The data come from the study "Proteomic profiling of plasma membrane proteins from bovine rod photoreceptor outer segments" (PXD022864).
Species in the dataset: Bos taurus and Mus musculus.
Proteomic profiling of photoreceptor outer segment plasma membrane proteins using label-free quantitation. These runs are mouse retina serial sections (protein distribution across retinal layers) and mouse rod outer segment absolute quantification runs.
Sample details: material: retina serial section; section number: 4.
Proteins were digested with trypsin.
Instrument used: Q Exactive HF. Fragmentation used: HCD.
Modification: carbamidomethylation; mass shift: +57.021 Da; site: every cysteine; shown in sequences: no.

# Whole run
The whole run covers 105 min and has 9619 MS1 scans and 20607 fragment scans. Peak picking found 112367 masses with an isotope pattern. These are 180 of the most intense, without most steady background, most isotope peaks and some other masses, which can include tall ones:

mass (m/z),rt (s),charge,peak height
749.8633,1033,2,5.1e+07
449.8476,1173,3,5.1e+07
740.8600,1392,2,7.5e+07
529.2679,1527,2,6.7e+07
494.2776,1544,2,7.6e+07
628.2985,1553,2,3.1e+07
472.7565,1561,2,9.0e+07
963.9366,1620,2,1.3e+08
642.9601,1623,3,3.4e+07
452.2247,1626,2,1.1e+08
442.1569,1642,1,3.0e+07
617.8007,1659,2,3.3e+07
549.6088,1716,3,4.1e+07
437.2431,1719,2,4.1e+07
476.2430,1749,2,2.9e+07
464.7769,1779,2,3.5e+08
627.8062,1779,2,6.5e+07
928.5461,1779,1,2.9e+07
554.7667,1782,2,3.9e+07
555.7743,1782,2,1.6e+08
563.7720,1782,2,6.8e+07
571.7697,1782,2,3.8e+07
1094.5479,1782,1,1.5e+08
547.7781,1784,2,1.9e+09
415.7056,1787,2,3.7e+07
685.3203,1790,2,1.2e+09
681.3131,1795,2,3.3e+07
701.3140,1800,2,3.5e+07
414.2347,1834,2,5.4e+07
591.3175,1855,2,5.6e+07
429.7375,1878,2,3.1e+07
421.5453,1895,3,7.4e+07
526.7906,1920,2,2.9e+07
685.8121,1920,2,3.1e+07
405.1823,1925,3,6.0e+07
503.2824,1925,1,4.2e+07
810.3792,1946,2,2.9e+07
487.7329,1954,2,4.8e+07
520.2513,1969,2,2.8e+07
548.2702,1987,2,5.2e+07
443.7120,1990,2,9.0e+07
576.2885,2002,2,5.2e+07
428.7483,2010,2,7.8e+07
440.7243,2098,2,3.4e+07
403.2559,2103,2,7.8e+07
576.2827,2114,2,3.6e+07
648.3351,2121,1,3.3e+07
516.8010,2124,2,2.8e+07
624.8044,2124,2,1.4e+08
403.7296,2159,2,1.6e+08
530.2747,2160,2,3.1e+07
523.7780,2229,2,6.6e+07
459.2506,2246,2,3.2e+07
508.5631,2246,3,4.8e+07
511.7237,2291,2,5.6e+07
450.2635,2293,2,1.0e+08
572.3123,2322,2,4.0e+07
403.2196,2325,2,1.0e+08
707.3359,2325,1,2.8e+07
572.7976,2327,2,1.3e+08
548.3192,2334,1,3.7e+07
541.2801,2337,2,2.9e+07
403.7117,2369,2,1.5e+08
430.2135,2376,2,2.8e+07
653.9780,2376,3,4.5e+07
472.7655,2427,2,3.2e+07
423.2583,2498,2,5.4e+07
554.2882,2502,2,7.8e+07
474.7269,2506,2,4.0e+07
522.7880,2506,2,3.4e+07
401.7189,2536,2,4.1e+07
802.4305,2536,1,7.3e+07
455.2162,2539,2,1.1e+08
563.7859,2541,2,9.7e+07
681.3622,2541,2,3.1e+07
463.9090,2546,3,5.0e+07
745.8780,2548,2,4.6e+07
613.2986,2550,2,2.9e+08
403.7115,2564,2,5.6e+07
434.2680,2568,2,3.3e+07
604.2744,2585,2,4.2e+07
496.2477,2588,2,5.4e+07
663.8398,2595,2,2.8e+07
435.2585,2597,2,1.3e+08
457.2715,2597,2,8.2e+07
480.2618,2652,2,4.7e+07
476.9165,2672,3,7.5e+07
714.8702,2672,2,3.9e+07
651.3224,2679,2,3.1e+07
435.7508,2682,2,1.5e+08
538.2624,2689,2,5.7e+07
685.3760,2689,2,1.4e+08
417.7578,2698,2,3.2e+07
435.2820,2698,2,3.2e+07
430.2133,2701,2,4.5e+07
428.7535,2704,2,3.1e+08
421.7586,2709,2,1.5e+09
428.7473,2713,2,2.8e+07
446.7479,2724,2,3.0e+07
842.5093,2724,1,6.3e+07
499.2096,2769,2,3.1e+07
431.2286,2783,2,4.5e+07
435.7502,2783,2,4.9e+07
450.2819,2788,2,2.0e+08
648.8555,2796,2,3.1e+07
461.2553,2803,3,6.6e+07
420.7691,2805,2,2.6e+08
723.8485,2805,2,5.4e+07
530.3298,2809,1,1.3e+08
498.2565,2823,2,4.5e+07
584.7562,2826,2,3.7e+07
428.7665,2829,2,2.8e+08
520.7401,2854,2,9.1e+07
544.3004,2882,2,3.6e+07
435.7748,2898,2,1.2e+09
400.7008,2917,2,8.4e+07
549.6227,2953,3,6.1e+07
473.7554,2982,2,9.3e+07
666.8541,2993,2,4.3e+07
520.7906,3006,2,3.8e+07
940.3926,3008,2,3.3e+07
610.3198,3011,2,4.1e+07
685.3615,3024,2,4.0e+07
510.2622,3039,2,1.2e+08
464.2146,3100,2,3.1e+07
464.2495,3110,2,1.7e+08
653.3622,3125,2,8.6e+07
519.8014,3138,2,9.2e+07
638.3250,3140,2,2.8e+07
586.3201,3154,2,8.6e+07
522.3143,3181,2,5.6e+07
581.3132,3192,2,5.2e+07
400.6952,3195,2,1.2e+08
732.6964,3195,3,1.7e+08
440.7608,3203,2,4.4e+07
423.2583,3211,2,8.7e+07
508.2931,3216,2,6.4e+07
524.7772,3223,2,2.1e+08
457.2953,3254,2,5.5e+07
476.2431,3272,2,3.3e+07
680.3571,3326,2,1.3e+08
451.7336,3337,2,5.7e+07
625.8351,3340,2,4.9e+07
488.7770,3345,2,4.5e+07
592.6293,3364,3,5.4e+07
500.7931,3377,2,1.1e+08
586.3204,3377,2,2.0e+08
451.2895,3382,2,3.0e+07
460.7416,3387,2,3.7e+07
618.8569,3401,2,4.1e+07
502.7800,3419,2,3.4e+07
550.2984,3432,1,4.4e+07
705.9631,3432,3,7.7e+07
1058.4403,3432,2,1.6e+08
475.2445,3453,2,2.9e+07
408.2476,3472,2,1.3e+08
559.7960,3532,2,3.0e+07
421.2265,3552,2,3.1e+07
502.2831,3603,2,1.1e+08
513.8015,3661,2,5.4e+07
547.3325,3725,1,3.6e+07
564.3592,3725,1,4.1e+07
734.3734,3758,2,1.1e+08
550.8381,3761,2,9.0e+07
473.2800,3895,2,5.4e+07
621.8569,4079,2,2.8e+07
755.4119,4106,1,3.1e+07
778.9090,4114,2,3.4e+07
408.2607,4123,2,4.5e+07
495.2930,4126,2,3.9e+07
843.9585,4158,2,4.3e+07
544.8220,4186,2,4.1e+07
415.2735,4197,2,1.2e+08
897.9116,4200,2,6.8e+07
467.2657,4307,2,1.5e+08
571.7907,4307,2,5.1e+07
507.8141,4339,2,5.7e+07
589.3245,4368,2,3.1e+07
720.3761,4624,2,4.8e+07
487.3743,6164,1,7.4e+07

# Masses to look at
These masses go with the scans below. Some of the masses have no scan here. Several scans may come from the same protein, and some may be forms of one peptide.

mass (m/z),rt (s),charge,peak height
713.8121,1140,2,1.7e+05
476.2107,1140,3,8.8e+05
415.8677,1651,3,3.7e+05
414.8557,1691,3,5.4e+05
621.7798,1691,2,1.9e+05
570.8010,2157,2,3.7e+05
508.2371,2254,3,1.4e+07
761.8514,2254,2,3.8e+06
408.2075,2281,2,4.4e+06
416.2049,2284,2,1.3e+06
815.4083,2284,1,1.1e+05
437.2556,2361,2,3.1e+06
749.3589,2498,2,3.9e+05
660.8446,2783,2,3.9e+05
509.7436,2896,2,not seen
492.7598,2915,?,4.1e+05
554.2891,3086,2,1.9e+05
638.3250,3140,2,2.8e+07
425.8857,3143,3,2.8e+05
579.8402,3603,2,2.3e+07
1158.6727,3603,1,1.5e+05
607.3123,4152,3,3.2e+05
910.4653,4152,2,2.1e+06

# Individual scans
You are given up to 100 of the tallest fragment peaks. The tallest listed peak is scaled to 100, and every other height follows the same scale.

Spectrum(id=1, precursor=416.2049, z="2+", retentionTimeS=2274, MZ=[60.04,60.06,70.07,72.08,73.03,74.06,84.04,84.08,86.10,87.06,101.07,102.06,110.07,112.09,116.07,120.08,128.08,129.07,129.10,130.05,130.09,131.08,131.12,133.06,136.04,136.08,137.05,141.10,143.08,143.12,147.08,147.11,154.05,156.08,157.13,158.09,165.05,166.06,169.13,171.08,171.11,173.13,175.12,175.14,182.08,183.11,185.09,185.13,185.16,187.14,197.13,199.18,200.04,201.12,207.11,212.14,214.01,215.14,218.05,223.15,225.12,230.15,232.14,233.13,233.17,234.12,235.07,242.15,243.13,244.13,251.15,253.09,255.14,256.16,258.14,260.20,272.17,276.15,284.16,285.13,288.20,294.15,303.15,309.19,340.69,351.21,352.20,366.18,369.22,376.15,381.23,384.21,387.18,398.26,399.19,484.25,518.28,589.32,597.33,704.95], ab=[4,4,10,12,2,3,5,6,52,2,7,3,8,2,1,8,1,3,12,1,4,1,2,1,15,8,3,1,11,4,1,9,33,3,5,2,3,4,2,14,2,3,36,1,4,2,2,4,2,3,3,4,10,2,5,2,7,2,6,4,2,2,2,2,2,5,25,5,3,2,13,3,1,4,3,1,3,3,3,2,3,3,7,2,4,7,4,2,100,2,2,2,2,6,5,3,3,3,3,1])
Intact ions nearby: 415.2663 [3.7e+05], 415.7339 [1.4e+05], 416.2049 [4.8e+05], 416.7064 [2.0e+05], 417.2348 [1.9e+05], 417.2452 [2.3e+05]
Fragment matches: a1 = 60.04; imm. P = 70.07; imm. L/I = 86.10; imm. R-NH3 = 112.09; y1-NH3 = 158.09; b2-CH4SO = 171.08; y1 = 175.12; b2 = 235.07; y2-NH3 = 255.14; y2 = 272.17; b3-CH4SO = 284.16; y3-H2O = 351.21; y3-NH3 = 352.20; y3 = 369.22; internal M(ox)ID = 376.15; precursor-CH4SO^2 = 384.21; b4-CH4SO = 399.19; y4 = 484.25; y5 = 597.33
Hits:
  SM(ox)IDPPR (prob. 0.98)

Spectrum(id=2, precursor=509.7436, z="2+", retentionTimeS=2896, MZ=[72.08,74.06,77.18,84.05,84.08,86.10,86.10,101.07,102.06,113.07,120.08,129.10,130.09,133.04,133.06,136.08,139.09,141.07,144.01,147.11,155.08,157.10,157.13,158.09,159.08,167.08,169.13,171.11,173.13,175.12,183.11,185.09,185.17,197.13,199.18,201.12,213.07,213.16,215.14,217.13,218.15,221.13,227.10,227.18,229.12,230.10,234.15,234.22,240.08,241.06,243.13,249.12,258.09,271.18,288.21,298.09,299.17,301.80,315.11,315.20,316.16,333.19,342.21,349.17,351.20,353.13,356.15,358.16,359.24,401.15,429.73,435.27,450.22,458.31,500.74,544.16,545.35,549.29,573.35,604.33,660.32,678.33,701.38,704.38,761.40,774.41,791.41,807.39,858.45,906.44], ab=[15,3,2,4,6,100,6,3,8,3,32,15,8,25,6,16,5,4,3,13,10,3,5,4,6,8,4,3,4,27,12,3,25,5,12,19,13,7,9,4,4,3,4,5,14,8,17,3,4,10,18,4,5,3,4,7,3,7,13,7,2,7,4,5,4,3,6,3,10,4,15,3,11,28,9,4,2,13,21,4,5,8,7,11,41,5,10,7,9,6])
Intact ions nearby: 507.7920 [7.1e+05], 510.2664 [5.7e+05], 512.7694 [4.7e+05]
Fragment matches: imm. V = 72.08; imm. L/I = 86.10; a1 = 133.04; internal PG = 155.08; y1-NH3 = 158.09; internal VA = 171.11; y1 = 175.12; a2 = 230.10; b2-H2O = 240.08; b2 = 258.09; y2-NH3 = 271.18; y2 = 288.21; b3 = 315.11; y3-NH3 = 342.21; y3 = 359.24; internal PGMD = 401.15; y8^2 = 429.73; y4 = 458.31; precursor-H2O^2 = 500.74; y5 = 573.35; y6 = 704.38; y7 = 761.40; y8 = 858.45
Hits:
  CPGMDVALR (prob. 0.99)

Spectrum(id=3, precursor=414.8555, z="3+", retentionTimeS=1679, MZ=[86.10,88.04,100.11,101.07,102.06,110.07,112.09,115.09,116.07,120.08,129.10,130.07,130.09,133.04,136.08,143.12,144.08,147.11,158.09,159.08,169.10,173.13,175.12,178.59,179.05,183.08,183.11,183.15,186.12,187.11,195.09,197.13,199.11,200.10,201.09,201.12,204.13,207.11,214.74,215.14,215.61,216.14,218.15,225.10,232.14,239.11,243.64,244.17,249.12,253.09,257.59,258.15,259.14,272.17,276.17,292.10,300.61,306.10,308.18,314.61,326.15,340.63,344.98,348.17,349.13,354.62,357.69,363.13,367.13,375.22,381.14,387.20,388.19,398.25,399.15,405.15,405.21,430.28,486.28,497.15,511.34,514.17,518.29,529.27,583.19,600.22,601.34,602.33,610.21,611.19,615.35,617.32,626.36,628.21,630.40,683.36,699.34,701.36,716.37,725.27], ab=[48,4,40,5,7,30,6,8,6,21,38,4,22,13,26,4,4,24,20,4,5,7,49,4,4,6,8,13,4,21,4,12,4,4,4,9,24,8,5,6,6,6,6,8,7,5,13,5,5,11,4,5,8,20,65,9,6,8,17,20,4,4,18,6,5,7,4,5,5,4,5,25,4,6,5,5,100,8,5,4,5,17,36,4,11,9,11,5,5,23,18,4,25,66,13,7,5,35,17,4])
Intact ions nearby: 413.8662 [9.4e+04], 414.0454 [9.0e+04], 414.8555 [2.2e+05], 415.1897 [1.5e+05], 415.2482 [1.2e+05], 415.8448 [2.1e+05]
Fragment matches: imm. L/I = 86.10; imm. D = 88.04; imm. E = 102.06; imm. H = 110.07; imm. R-NH3 = 112.09; a1 = 133.04; y1-NH3 = 158.09; y1 = 175.12; internal HD-CO = 225.10; internal TH = 239.11; internal HD = 253.09; b4^2 = 257.59; y2-NH3 = 259.14; y2 = 276.17; b5-NH3^2 = 306.10; y5^2 = 308.18; b5^2 = 314.61; b6-NH3^2 = 354.62; b6^2 = 363.13; internal HDN = 367.13; b3-H2O = 381.14; y3-H2O = 387.20; b3 = 399.15; y3 = 405.21; b4 = 514.17; y4 = 518.29; a5 = 600.22; b5-H2O = 610.21; b5-NH3 = 611.19; y5 = 615.35; b5 = 628.21; b6 = 725.27
Hits:
  CTHDNPLETR (prob. 0.99)

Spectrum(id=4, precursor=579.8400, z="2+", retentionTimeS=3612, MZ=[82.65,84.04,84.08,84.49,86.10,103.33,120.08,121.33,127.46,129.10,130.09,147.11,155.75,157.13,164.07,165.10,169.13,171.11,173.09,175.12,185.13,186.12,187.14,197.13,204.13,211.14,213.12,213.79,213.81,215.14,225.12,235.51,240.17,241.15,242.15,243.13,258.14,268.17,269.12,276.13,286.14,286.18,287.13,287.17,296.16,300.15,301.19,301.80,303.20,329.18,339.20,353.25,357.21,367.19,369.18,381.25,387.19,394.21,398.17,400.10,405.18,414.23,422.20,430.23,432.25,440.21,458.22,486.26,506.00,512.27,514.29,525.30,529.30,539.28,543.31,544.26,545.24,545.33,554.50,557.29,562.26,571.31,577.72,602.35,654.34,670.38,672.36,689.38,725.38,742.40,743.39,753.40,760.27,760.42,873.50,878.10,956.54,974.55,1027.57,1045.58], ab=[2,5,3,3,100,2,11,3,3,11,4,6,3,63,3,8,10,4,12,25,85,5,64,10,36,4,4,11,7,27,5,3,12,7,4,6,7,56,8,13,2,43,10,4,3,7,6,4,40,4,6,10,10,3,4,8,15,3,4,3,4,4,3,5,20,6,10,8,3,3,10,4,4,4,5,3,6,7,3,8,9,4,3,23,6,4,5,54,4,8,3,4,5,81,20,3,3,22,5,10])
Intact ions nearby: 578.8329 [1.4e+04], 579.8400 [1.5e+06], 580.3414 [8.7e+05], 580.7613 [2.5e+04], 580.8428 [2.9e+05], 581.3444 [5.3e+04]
Fragment matches: imm. E-H2O = 84.04; imm. K-NH3 = 84.08; imm. L/I = 86.10; y1-H2O = 129.10; y1-NH3 = 130.09; y1 = 147.11; a2 = 157.13; internal GL = 171.11; internal AT = 173.09; b2 = 185.13; y2-H2O = 186.12; internal TL-CO = 187.14; internal TL-H2O = 197.13; y2 = 204.13; internal TL = 215.14; internal LE-H2O = 225.12; internal LE = 243.13; internal SGL = 258.14; b3-H2O = 268.17; b3 = 286.18; internal GLE = 300.15; y3 = 303.20; internal LASG = 329.18; internal ATLA = 357.21; b4-H2O = 381.25; internal SGLE = 387.19; y4-H2O = 414.23; y4 = 432.25; y11-H2O^2 = 514.29; y5 = 545.33; y6 = 602.35; y7-NH3 = 672.36; y7 = 689.38; y8-H2O = 742.40; y8-NH3 = 743.39; y8 = 760.42; y9 = 873.50; y10-H2O = 956.54; y10 = 974.55; y11-H2O = 1027.57; y11 = 1045.58
Hits:
  IATLASGLEVGK (prob. 0.99)

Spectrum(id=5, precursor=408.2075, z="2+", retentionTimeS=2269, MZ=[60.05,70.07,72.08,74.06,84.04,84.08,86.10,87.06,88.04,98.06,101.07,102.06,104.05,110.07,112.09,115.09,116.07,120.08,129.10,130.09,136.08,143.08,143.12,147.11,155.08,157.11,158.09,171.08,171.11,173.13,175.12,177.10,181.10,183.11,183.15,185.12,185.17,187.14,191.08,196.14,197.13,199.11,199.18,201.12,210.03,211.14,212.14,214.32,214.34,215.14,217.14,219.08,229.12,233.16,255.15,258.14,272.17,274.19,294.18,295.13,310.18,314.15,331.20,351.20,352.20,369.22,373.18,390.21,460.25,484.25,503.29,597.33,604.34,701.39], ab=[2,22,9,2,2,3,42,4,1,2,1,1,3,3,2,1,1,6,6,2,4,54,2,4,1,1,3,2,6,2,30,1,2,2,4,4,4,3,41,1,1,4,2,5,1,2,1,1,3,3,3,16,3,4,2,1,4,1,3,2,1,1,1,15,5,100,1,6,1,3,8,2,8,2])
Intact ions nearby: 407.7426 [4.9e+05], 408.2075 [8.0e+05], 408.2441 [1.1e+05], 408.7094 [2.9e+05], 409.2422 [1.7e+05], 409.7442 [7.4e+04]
Compared with scan 1, this peptide measures about 15.99 Da lighter. The peaks in common include scan 1's y1, y2, y3, y4 and y5. Moved by the same mass: scan 1's b2 to 219.08.
Fragment matches: a1 = 60.05; imm. P = 70.07; imm. L/I = 86.10; imm. D = 88.04; imm. M = 104.05; imm. R-NH3 = 112.09; y1-H2O = 157.11; y1-NH3 = 158.09; y1 = 175.12; a2 = 191.08; internal ID-CO = 201.12; b2 = 219.08; internal ID = 229.12; y2-NH3 = 255.15; y2 = 272.17; b3-H2O = 314.15; y3-NH3 = 352.20; y3 = 369.22; y4 = 484.25; y5 = 597.33
Hits:
  SMIDPPR (prob. 0.98)

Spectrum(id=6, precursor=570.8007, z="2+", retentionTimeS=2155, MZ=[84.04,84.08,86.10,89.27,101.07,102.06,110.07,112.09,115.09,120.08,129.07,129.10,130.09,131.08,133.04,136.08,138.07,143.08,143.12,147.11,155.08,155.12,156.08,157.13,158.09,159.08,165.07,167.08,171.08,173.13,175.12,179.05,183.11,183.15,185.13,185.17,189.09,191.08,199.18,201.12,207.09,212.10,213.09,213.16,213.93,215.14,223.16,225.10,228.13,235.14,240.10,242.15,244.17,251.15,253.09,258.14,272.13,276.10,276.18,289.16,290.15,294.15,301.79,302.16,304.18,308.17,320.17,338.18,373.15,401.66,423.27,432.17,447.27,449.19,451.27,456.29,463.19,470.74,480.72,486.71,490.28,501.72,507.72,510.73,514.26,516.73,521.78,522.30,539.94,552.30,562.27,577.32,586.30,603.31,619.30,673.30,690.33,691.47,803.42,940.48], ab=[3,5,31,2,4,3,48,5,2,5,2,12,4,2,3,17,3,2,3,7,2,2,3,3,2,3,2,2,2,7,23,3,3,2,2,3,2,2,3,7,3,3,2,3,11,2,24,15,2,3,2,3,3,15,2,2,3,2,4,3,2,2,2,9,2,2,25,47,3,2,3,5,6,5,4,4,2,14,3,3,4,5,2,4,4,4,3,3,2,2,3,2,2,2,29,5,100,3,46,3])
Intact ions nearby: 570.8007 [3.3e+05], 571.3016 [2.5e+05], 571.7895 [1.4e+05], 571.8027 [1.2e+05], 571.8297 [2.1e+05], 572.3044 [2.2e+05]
Fragment matches: imm. L/I = 86.10; internal AG-CO = 101.07; imm. H = 110.07; imm. R-NH3 = 112.09; internal AG = 129.07; imm. C(cam) = 133.04; internal IA-CO = 157.13; y1-NH3 = 158.09; a2 = 173.13; y1 = 175.12; b2-H2O = 183.11; internal IA = 185.13; b2 = 201.12; internal SH-H2O = 207.09; internal HI-CO = 223.16; internal SH = 225.10; internal IAG = 242.15; internal HI = 251.15; y2-NH3 = 272.13; y2 = 289.16; b3-H2O = 320.17; b3 = 338.18; a4 = 423.27; y3-NH3 = 432.17; y3 = 449.19; b4 = 451.27; y8^2 = 470.74; y9^2 = 514.26; b5 = 522.30; y4 = 562.27; y5 = 619.30; y6-NH3 = 673.30; y6 = 690.33; y7 = 803.42; y8 = 940.48
Hits:
  LSHIAGLCNR (prob. 0.99)

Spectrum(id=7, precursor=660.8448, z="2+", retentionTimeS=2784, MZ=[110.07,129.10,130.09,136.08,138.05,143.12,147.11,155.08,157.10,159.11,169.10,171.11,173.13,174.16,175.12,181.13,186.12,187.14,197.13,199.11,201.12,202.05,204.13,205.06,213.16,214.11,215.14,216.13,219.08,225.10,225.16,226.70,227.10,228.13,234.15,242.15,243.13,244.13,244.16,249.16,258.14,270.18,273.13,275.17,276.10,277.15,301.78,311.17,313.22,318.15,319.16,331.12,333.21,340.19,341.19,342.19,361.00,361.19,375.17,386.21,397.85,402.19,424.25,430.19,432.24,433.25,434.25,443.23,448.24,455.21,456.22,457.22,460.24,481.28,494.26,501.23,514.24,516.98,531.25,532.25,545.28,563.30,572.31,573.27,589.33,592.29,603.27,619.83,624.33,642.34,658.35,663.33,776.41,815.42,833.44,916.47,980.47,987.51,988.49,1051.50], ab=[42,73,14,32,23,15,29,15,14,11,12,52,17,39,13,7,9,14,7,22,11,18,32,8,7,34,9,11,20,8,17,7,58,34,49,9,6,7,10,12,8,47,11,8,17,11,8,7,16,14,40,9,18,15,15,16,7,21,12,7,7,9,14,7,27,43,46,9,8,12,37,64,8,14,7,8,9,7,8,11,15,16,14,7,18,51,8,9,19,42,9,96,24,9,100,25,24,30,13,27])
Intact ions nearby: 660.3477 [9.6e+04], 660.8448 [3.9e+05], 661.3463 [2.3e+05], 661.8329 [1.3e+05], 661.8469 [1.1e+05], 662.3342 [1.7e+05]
Fragment matches: y1-H2O = 129.10; y1-NH3 = 130.09; a2 = 143.12; y1 = 147.11; b2 = 171.11; y2-H2O = 216.13; internal GVA = 228.13; y2 = 234.15; internal GIA = 242.15; b3 = 270.18; internal AM(ox)G = 276.10; internal VAM(ox) = 318.15; internal AGSD = 331.12; y3 = 333.21; internal GVAM(ox) = 375.17; b5-CH4SO = 424.25; y4 = 448.24; b6-CH4SO = 481.28; b6 = 545.28; y6 = 592.29; b7 = 658.35; y7 = 663.33; y8 = 776.41; y9-H2O = 815.42; y9 = 833.44; y10-CH4SO = 916.47; y10 = 980.47; y11-CH4SO = 987.51; y11 = 1051.50
Hits:
  IGVAM(ox)GIAGSDVSK (prob. 0.99)

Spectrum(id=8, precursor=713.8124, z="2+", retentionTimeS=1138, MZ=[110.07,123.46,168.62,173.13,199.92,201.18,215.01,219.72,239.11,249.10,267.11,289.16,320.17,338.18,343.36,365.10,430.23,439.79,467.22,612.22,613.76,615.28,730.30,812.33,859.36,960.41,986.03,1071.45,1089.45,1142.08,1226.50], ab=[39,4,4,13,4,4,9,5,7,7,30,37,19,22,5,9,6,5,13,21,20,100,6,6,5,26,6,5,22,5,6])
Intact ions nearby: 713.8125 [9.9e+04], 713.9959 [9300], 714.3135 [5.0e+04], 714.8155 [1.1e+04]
Fragment matches: imm. H = 110.07; a2 = 173.13; internal HE-CO = 239.11; internal HE-H2O = 249.10; internal HE = 267.11; y2 = 289.16; b3-H2O = 320.17; b3 = 338.18; b4 = 467.22; y10^2 = 613.76; y5 = 615.28; y6 = 730.30; y7 = 859.36; y8 = 960.41; y9 = 1089.45; y10 = 1226.50
Hits:
  SIHETEDPNDNR (prob. 0.99)

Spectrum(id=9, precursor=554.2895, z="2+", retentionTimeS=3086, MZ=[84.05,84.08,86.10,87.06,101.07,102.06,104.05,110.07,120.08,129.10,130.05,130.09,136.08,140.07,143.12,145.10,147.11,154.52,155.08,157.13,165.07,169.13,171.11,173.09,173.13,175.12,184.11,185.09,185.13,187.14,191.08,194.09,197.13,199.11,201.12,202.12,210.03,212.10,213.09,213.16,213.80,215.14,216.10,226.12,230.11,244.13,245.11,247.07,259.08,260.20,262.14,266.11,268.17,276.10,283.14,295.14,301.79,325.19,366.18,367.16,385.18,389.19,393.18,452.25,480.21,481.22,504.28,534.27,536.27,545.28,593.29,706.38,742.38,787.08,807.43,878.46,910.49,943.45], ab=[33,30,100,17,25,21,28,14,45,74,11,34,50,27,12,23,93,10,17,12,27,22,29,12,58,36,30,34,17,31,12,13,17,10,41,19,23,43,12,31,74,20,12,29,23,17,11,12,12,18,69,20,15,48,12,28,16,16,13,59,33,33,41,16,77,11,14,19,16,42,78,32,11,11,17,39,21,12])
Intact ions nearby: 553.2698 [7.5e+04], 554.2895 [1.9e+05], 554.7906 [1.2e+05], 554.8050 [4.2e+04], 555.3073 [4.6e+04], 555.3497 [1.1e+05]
Fragment matches: imm. Q-NH3 = 84.05; imm. K-NH3 = 84.08; imm. L/I = 86.10; a1 = 101.07; imm. M = 104.05; y1-H2O = 129.10; y1-NH3 = 130.09; y1 = 147.11; a2 = 202.12; b2-H2O = 212.10; b2-NH3 = 213.09; b2 = 230.11; y2-H2O = 244.13; y2-NH3 = 245.11; y2 = 262.14; b3-H2O = 283.14; b4-NH3 = 385.18; y3 = 393.18; y4 = 480.21; precursor-H2O^2 = 545.28; y5 = 593.29; y6 = 706.38; y7 = 807.43; y8 = 878.46; b9-H2O = 943.45
Hits:
  QTATILSMDK (prob. 0.99)

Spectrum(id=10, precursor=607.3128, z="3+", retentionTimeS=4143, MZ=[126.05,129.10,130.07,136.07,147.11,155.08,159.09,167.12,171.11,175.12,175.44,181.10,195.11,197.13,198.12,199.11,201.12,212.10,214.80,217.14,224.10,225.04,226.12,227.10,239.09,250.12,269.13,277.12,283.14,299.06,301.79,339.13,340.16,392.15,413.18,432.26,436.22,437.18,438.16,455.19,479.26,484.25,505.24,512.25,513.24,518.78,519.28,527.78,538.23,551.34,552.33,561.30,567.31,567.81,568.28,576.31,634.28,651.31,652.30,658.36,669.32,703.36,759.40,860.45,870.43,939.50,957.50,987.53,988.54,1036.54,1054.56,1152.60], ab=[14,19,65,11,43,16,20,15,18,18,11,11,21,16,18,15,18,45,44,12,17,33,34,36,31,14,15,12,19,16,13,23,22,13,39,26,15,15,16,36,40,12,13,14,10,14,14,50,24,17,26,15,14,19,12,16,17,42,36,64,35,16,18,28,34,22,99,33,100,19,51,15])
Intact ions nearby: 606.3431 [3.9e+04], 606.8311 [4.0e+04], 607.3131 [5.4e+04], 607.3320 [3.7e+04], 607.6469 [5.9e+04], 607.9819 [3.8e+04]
Fragment matches: y1-H2O = 129.10; y1 = 147.11; internal GP = 155.08; imm. W = 159.09; internal PP-CO = 167.12; internal TP-CO = 171.11; internal TP-H2O = 181.10; internal PP = 195.11; internal TP = 199.11; internal PN = 212.10; internal PE = 227.10; internal GPN = 269.13; internal PNA = 283.14; internal GPNA = 340.16; internal PEW = 413.18; y3 = 432.26; b5-H2O = 437.18; b5-NH3 = 438.16; b5 = 455.19; y8^2 = 479.26; internal PEWV = 512.25; y9-H2O^2 = 518.78; y9^2 = 527.78; y4 = 561.30; y10-H2O^2 = 567.31; y10-H2O^2 M+1 = 567.81; b6 = 568.28; y10^2 = 576.31; b7-H2O = 651.31; b7-NH3 = 652.30; y5 = 658.36; b7 = 669.32; y6 = 759.40; y7 = 860.45; y8-H2O = 939.50; y8 = 957.50; y9-H2O = 1036.54; y9 = 1054.56
Hits:
  DGPNALTPPPTTPEWVK (prob. 0.99)

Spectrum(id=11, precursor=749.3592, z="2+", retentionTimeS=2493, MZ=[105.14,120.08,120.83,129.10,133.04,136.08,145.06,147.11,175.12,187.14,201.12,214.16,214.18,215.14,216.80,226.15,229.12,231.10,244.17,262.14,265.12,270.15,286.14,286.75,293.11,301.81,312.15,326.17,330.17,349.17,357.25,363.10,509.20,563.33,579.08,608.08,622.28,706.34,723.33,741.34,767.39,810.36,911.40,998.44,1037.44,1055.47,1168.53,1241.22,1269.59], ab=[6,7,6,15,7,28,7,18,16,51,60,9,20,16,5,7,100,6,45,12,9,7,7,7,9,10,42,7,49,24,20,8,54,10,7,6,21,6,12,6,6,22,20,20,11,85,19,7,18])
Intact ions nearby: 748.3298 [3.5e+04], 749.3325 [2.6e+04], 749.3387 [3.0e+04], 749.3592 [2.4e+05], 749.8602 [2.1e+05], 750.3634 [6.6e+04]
Fragment matches: y1-H2O = 129.10; imm. C(cam) = 133.04; internal GS = 145.06; y1 = 147.11; internal TL-CO = 187.14; a2 = 201.12; internal TL = 215.14; b2 = 229.12; internal ET = 231.10; y2 = 262.14; b3-H2O = 312.15; b3 = 330.17; y3 = 349.17; internal CSD = 363.10; y4 = 509.20; y5 = 622.28; y6 = 723.33; y7 = 810.36; y8 = 911.40; y9 = 998.44; y10-H2O = 1037.44; y10 = 1055.47; y11 = 1168.53; y12 = 1269.59
Hits:
  VETLGSTSTICSDK (prob. 0.99)

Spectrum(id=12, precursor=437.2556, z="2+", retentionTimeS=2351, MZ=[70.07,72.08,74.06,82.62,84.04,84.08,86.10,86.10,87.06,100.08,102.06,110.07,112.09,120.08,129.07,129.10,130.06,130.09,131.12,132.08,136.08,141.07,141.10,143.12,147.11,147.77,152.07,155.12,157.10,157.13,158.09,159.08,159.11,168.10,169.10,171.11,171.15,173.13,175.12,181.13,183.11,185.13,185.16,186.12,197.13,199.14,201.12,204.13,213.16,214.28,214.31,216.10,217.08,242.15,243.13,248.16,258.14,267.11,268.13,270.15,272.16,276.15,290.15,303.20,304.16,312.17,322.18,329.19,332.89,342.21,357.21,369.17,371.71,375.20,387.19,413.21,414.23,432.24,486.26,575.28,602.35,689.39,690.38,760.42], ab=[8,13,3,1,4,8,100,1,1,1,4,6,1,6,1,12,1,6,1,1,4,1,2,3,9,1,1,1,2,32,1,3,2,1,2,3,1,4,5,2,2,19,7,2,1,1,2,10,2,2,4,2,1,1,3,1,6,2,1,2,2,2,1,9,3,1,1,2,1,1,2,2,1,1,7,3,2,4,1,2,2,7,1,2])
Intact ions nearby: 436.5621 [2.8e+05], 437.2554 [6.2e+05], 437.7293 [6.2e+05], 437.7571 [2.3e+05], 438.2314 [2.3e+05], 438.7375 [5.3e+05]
Compared with scan 4, the neutral mass is about 285.17 Da lighter. Shared peaks include that scan's b2, y1, y2, y3, y4, y6, y7 and y8.
Fragment matches: imm. V = 72.08; imm. E-H2O = 84.04; imm. K-NH3 = 84.08; imm. L/I = 86.10; imm. E = 102.06; y1-H2O = 129.10; y1-NH3 = 130.09; internal AS-H2O = 141.07; internal GL-CO = 143.12; y1 = 147.11; internal VG = 157.10; a2 = 157.13; internal AS = 159.08; internal GL = 171.11; b2 = 185.13; y2-H2O = 186.12; y2 = 204.13; internal ASG = 216.10; internal LE = 243.13; internal SGL = 258.14; b3 = 272.16; y3 = 303.20; internal LEV = 342.21; y8-H2O^2 = 371.71; internal SGLE = 387.19; y4-H2O = 414.23; y4 = 432.24; y6 = 602.35; y7 = 689.39; y8 = 760.42
Hits:
  LASGLEVGK (prob. 0.99)

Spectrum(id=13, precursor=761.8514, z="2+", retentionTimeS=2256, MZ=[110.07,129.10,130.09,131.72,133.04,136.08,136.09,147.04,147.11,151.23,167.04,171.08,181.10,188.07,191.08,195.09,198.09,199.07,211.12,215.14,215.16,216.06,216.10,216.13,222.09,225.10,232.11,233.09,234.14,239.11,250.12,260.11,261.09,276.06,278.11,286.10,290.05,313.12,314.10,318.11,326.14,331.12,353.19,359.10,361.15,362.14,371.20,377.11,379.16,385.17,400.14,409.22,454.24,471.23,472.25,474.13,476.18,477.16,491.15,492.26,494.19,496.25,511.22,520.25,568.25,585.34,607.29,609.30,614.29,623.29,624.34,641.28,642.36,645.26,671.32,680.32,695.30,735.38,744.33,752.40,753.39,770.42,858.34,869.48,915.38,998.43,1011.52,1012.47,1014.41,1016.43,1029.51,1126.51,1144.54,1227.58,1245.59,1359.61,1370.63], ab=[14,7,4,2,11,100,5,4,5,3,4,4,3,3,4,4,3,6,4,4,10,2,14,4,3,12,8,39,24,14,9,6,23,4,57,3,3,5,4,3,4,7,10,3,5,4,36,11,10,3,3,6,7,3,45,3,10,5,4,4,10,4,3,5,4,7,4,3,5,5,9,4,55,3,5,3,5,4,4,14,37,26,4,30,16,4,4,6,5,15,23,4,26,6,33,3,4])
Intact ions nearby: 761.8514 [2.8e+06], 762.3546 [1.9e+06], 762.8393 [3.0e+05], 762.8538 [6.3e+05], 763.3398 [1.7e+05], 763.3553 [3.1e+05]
Fragment matches: imm. H = 110.07; y1-H2O = 129.10; y1-NH3 = 130.09; imm. C(cam) = 133.04; imm. Y = 136.08; y1 = 147.11; internal NT-H2O = 198.09; internal TH-CO = 211.12; internal NT = 216.10; y2-H2O = 216.13; internal HS = 225.10; y2 = 234.14; internal TH = 239.11; a2 = 250.12; b2-H2O = 260.11; b2-NH3 = 261.09; internal DC = 276.06; b2 = 278.11; internal NTD-H2O = 313.12; internal THS = 326.14; internal NTD = 331.12; y3-H2O = 353.19; internal TDC-H2O = 359.10; b3-H2O = 361.15; b3-NH3 = 362.14; y3 = 371.20; internal TDC = 377.11; b3 = 379.16; internal GLTH = 409.22; y4-H2O = 454.24; y4 = 472.25; b4-H2O = 476.18; b4-NH3 = 477.16; internal NTDC = 491.15; b4 = 494.19; y5 = 585.34; y11-H2O^2 = 614.29; y11^2 = 623.29; y6 = 642.36; y12-H2O^2 = 671.32; y12^2 = 680.32; y7-H2O = 752.40; y7-NH3 = 753.39; y7 = 770.42; y8 = 869.48; y9 = 1029.51; y10 = 1144.54; y11-H2O = 1227.58; y11 = 1245.59
Hits:
  YNTDCVQGLTHSK (prob. 0.99)

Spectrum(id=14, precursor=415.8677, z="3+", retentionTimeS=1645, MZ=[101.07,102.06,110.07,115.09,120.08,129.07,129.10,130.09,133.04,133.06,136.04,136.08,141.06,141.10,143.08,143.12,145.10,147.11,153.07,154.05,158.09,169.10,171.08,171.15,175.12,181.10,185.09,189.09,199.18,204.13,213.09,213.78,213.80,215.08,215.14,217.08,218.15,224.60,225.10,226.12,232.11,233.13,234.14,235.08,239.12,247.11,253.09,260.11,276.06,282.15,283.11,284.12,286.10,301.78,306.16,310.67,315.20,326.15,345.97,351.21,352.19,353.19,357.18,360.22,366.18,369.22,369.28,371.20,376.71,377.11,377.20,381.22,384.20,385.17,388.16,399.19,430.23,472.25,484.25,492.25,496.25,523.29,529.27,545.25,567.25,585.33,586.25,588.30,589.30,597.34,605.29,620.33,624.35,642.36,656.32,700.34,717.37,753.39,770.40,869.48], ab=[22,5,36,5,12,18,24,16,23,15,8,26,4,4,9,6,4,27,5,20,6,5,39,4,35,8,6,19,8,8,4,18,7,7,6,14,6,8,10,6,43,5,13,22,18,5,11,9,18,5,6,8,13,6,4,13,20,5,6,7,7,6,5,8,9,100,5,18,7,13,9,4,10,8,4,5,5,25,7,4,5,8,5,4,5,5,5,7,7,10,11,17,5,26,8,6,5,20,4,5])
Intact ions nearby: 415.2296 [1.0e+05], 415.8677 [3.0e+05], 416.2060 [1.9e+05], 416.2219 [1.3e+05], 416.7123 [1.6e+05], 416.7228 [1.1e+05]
Relative to scan 13, the neutral mass is about 277.11 Da lighter. Shared peaks include scan 13's y1, y2, y3, y4, y5, y6 and y8. Moved by the same mass: scan 13's b4 to 217.08 (b2 here).
Fragment matches: imm. Q = 101.07; imm. H = 110.07; y1-H2O = 129.10; y1-NH3 = 130.09; imm. C(cam) = 133.04; y1 = 147.11; a2 = 189.09; b2 = 217.08; y2 = 234.14; internal THS = 326.15; y3-H2O = 353.19; y3 = 371.20; y7-H2O^2 = 376.71; b3 = 377.11; y7-NH3^2 = 377.20; internal CVQ = 388.16; y4 = 472.25; y5 = 585.33; y6-H2O = 624.35; y6 = 642.36; y7-NH3 = 753.39; y8 = 869.48
Hits:
  TDCVQGLTHSK (prob. 0.99)

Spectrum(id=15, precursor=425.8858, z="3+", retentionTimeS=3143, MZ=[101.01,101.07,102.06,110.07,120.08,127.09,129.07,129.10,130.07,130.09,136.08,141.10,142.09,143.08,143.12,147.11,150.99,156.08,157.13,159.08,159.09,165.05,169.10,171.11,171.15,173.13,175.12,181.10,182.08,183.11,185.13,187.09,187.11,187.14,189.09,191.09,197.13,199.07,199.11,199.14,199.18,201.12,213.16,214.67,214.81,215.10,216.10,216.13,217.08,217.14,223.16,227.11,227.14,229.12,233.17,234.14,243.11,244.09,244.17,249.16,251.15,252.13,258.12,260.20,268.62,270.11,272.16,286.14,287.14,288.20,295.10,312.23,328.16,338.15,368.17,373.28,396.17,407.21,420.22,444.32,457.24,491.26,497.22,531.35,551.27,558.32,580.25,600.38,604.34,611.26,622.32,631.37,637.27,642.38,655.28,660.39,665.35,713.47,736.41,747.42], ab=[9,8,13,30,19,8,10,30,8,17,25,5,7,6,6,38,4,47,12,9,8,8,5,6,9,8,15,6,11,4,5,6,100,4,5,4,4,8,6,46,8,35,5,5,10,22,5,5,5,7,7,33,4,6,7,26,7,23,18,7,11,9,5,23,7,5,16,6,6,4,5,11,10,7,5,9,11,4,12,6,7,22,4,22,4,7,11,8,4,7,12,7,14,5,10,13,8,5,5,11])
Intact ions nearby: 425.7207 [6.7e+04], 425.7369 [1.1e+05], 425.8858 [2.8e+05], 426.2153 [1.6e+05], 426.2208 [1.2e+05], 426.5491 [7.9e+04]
Fragment matches: imm. E = 102.06; y1-H2O = 129.10; y1-NH3 = 130.09; y1 = 147.11; a2 = 187.11; y3^2 = 187.14; b2 = 215.10; internal AGD = 244.09; y2 = 260.20; internal SAL = 272.16; b3 = 286.14; y3 = 373.28; y4 = 444.32; y5 = 531.35; y6-H2O = 642.38; y6 = 660.39; y7 = 747.42
Hits:
  DVAGDASESALLK (prob. 0.99)

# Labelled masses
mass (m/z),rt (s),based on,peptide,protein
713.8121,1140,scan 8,SIHETEDPNDNR,Atp1a3
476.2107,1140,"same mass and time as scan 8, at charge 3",SIHETEDPNDNR,Atp1a3
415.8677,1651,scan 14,TDCVQGLTHSK,Atp1a3
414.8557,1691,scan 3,CTHDNPLETR,Atp1a3
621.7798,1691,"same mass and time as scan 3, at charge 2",CTHDNPLETR,Atp1a3
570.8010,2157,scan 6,LSHIAGLCNR,Atp1a3
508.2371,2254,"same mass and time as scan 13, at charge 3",YNTDCVQGLTHSK,Atp1a3
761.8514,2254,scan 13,YNTDCVQGLTHSK,Atp1a3
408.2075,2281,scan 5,SMIDPPR,Atp1a3 (or a close relative)
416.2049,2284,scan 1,SM(ox)IDPPR,Atp1a3 (or a close relative)
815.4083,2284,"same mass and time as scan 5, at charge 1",SMIDPPR,Atp1a3 (or a close relative)
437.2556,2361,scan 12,LASGLEVGK,Atp1a3
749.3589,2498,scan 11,VETLGSTSTICSDK,Atp1a3 (or a close relative)
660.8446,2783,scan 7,IGVAM(ox)GIAGSDVSK,Atp1a3 (or a close relative)
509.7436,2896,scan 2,CPGMDVALR,Atp1a3
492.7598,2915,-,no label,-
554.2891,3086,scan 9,QTATILSMDK,Gtpbp1
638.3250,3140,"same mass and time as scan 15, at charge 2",DVAGDASESALLK,Atp1a3
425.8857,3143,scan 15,DVAGDASESALLK,Atp1a3
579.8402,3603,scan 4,IATLASGLEVGK,Atp1a3
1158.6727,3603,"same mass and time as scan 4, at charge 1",IATLASGLEVGK,Atp1a3
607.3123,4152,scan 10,DGPNALTPPPTTPEWVK,Atp1a3 (or a close relative)
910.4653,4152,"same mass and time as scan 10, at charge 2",DGPNALTPPPTTPEWVK,Atp1a3 (or a close relative)

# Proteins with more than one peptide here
- Scans 1, 2, 3, 4, 5, 6, 7, 8, 10, 11, 12, 13, 14 and 15: 13 peptides of Sodium/potassium-transporting ATPase subunit alpha-3 (Atp1a3, Q6PIC6). These scans cover residues 45-57, 65-81, 221-230, 260-271, 354-367, 411-420, 436-448, 481-492, 580-586, 720-733 and 961-969 of its 1013 residues. 4 of the peptides could also come from a close relative.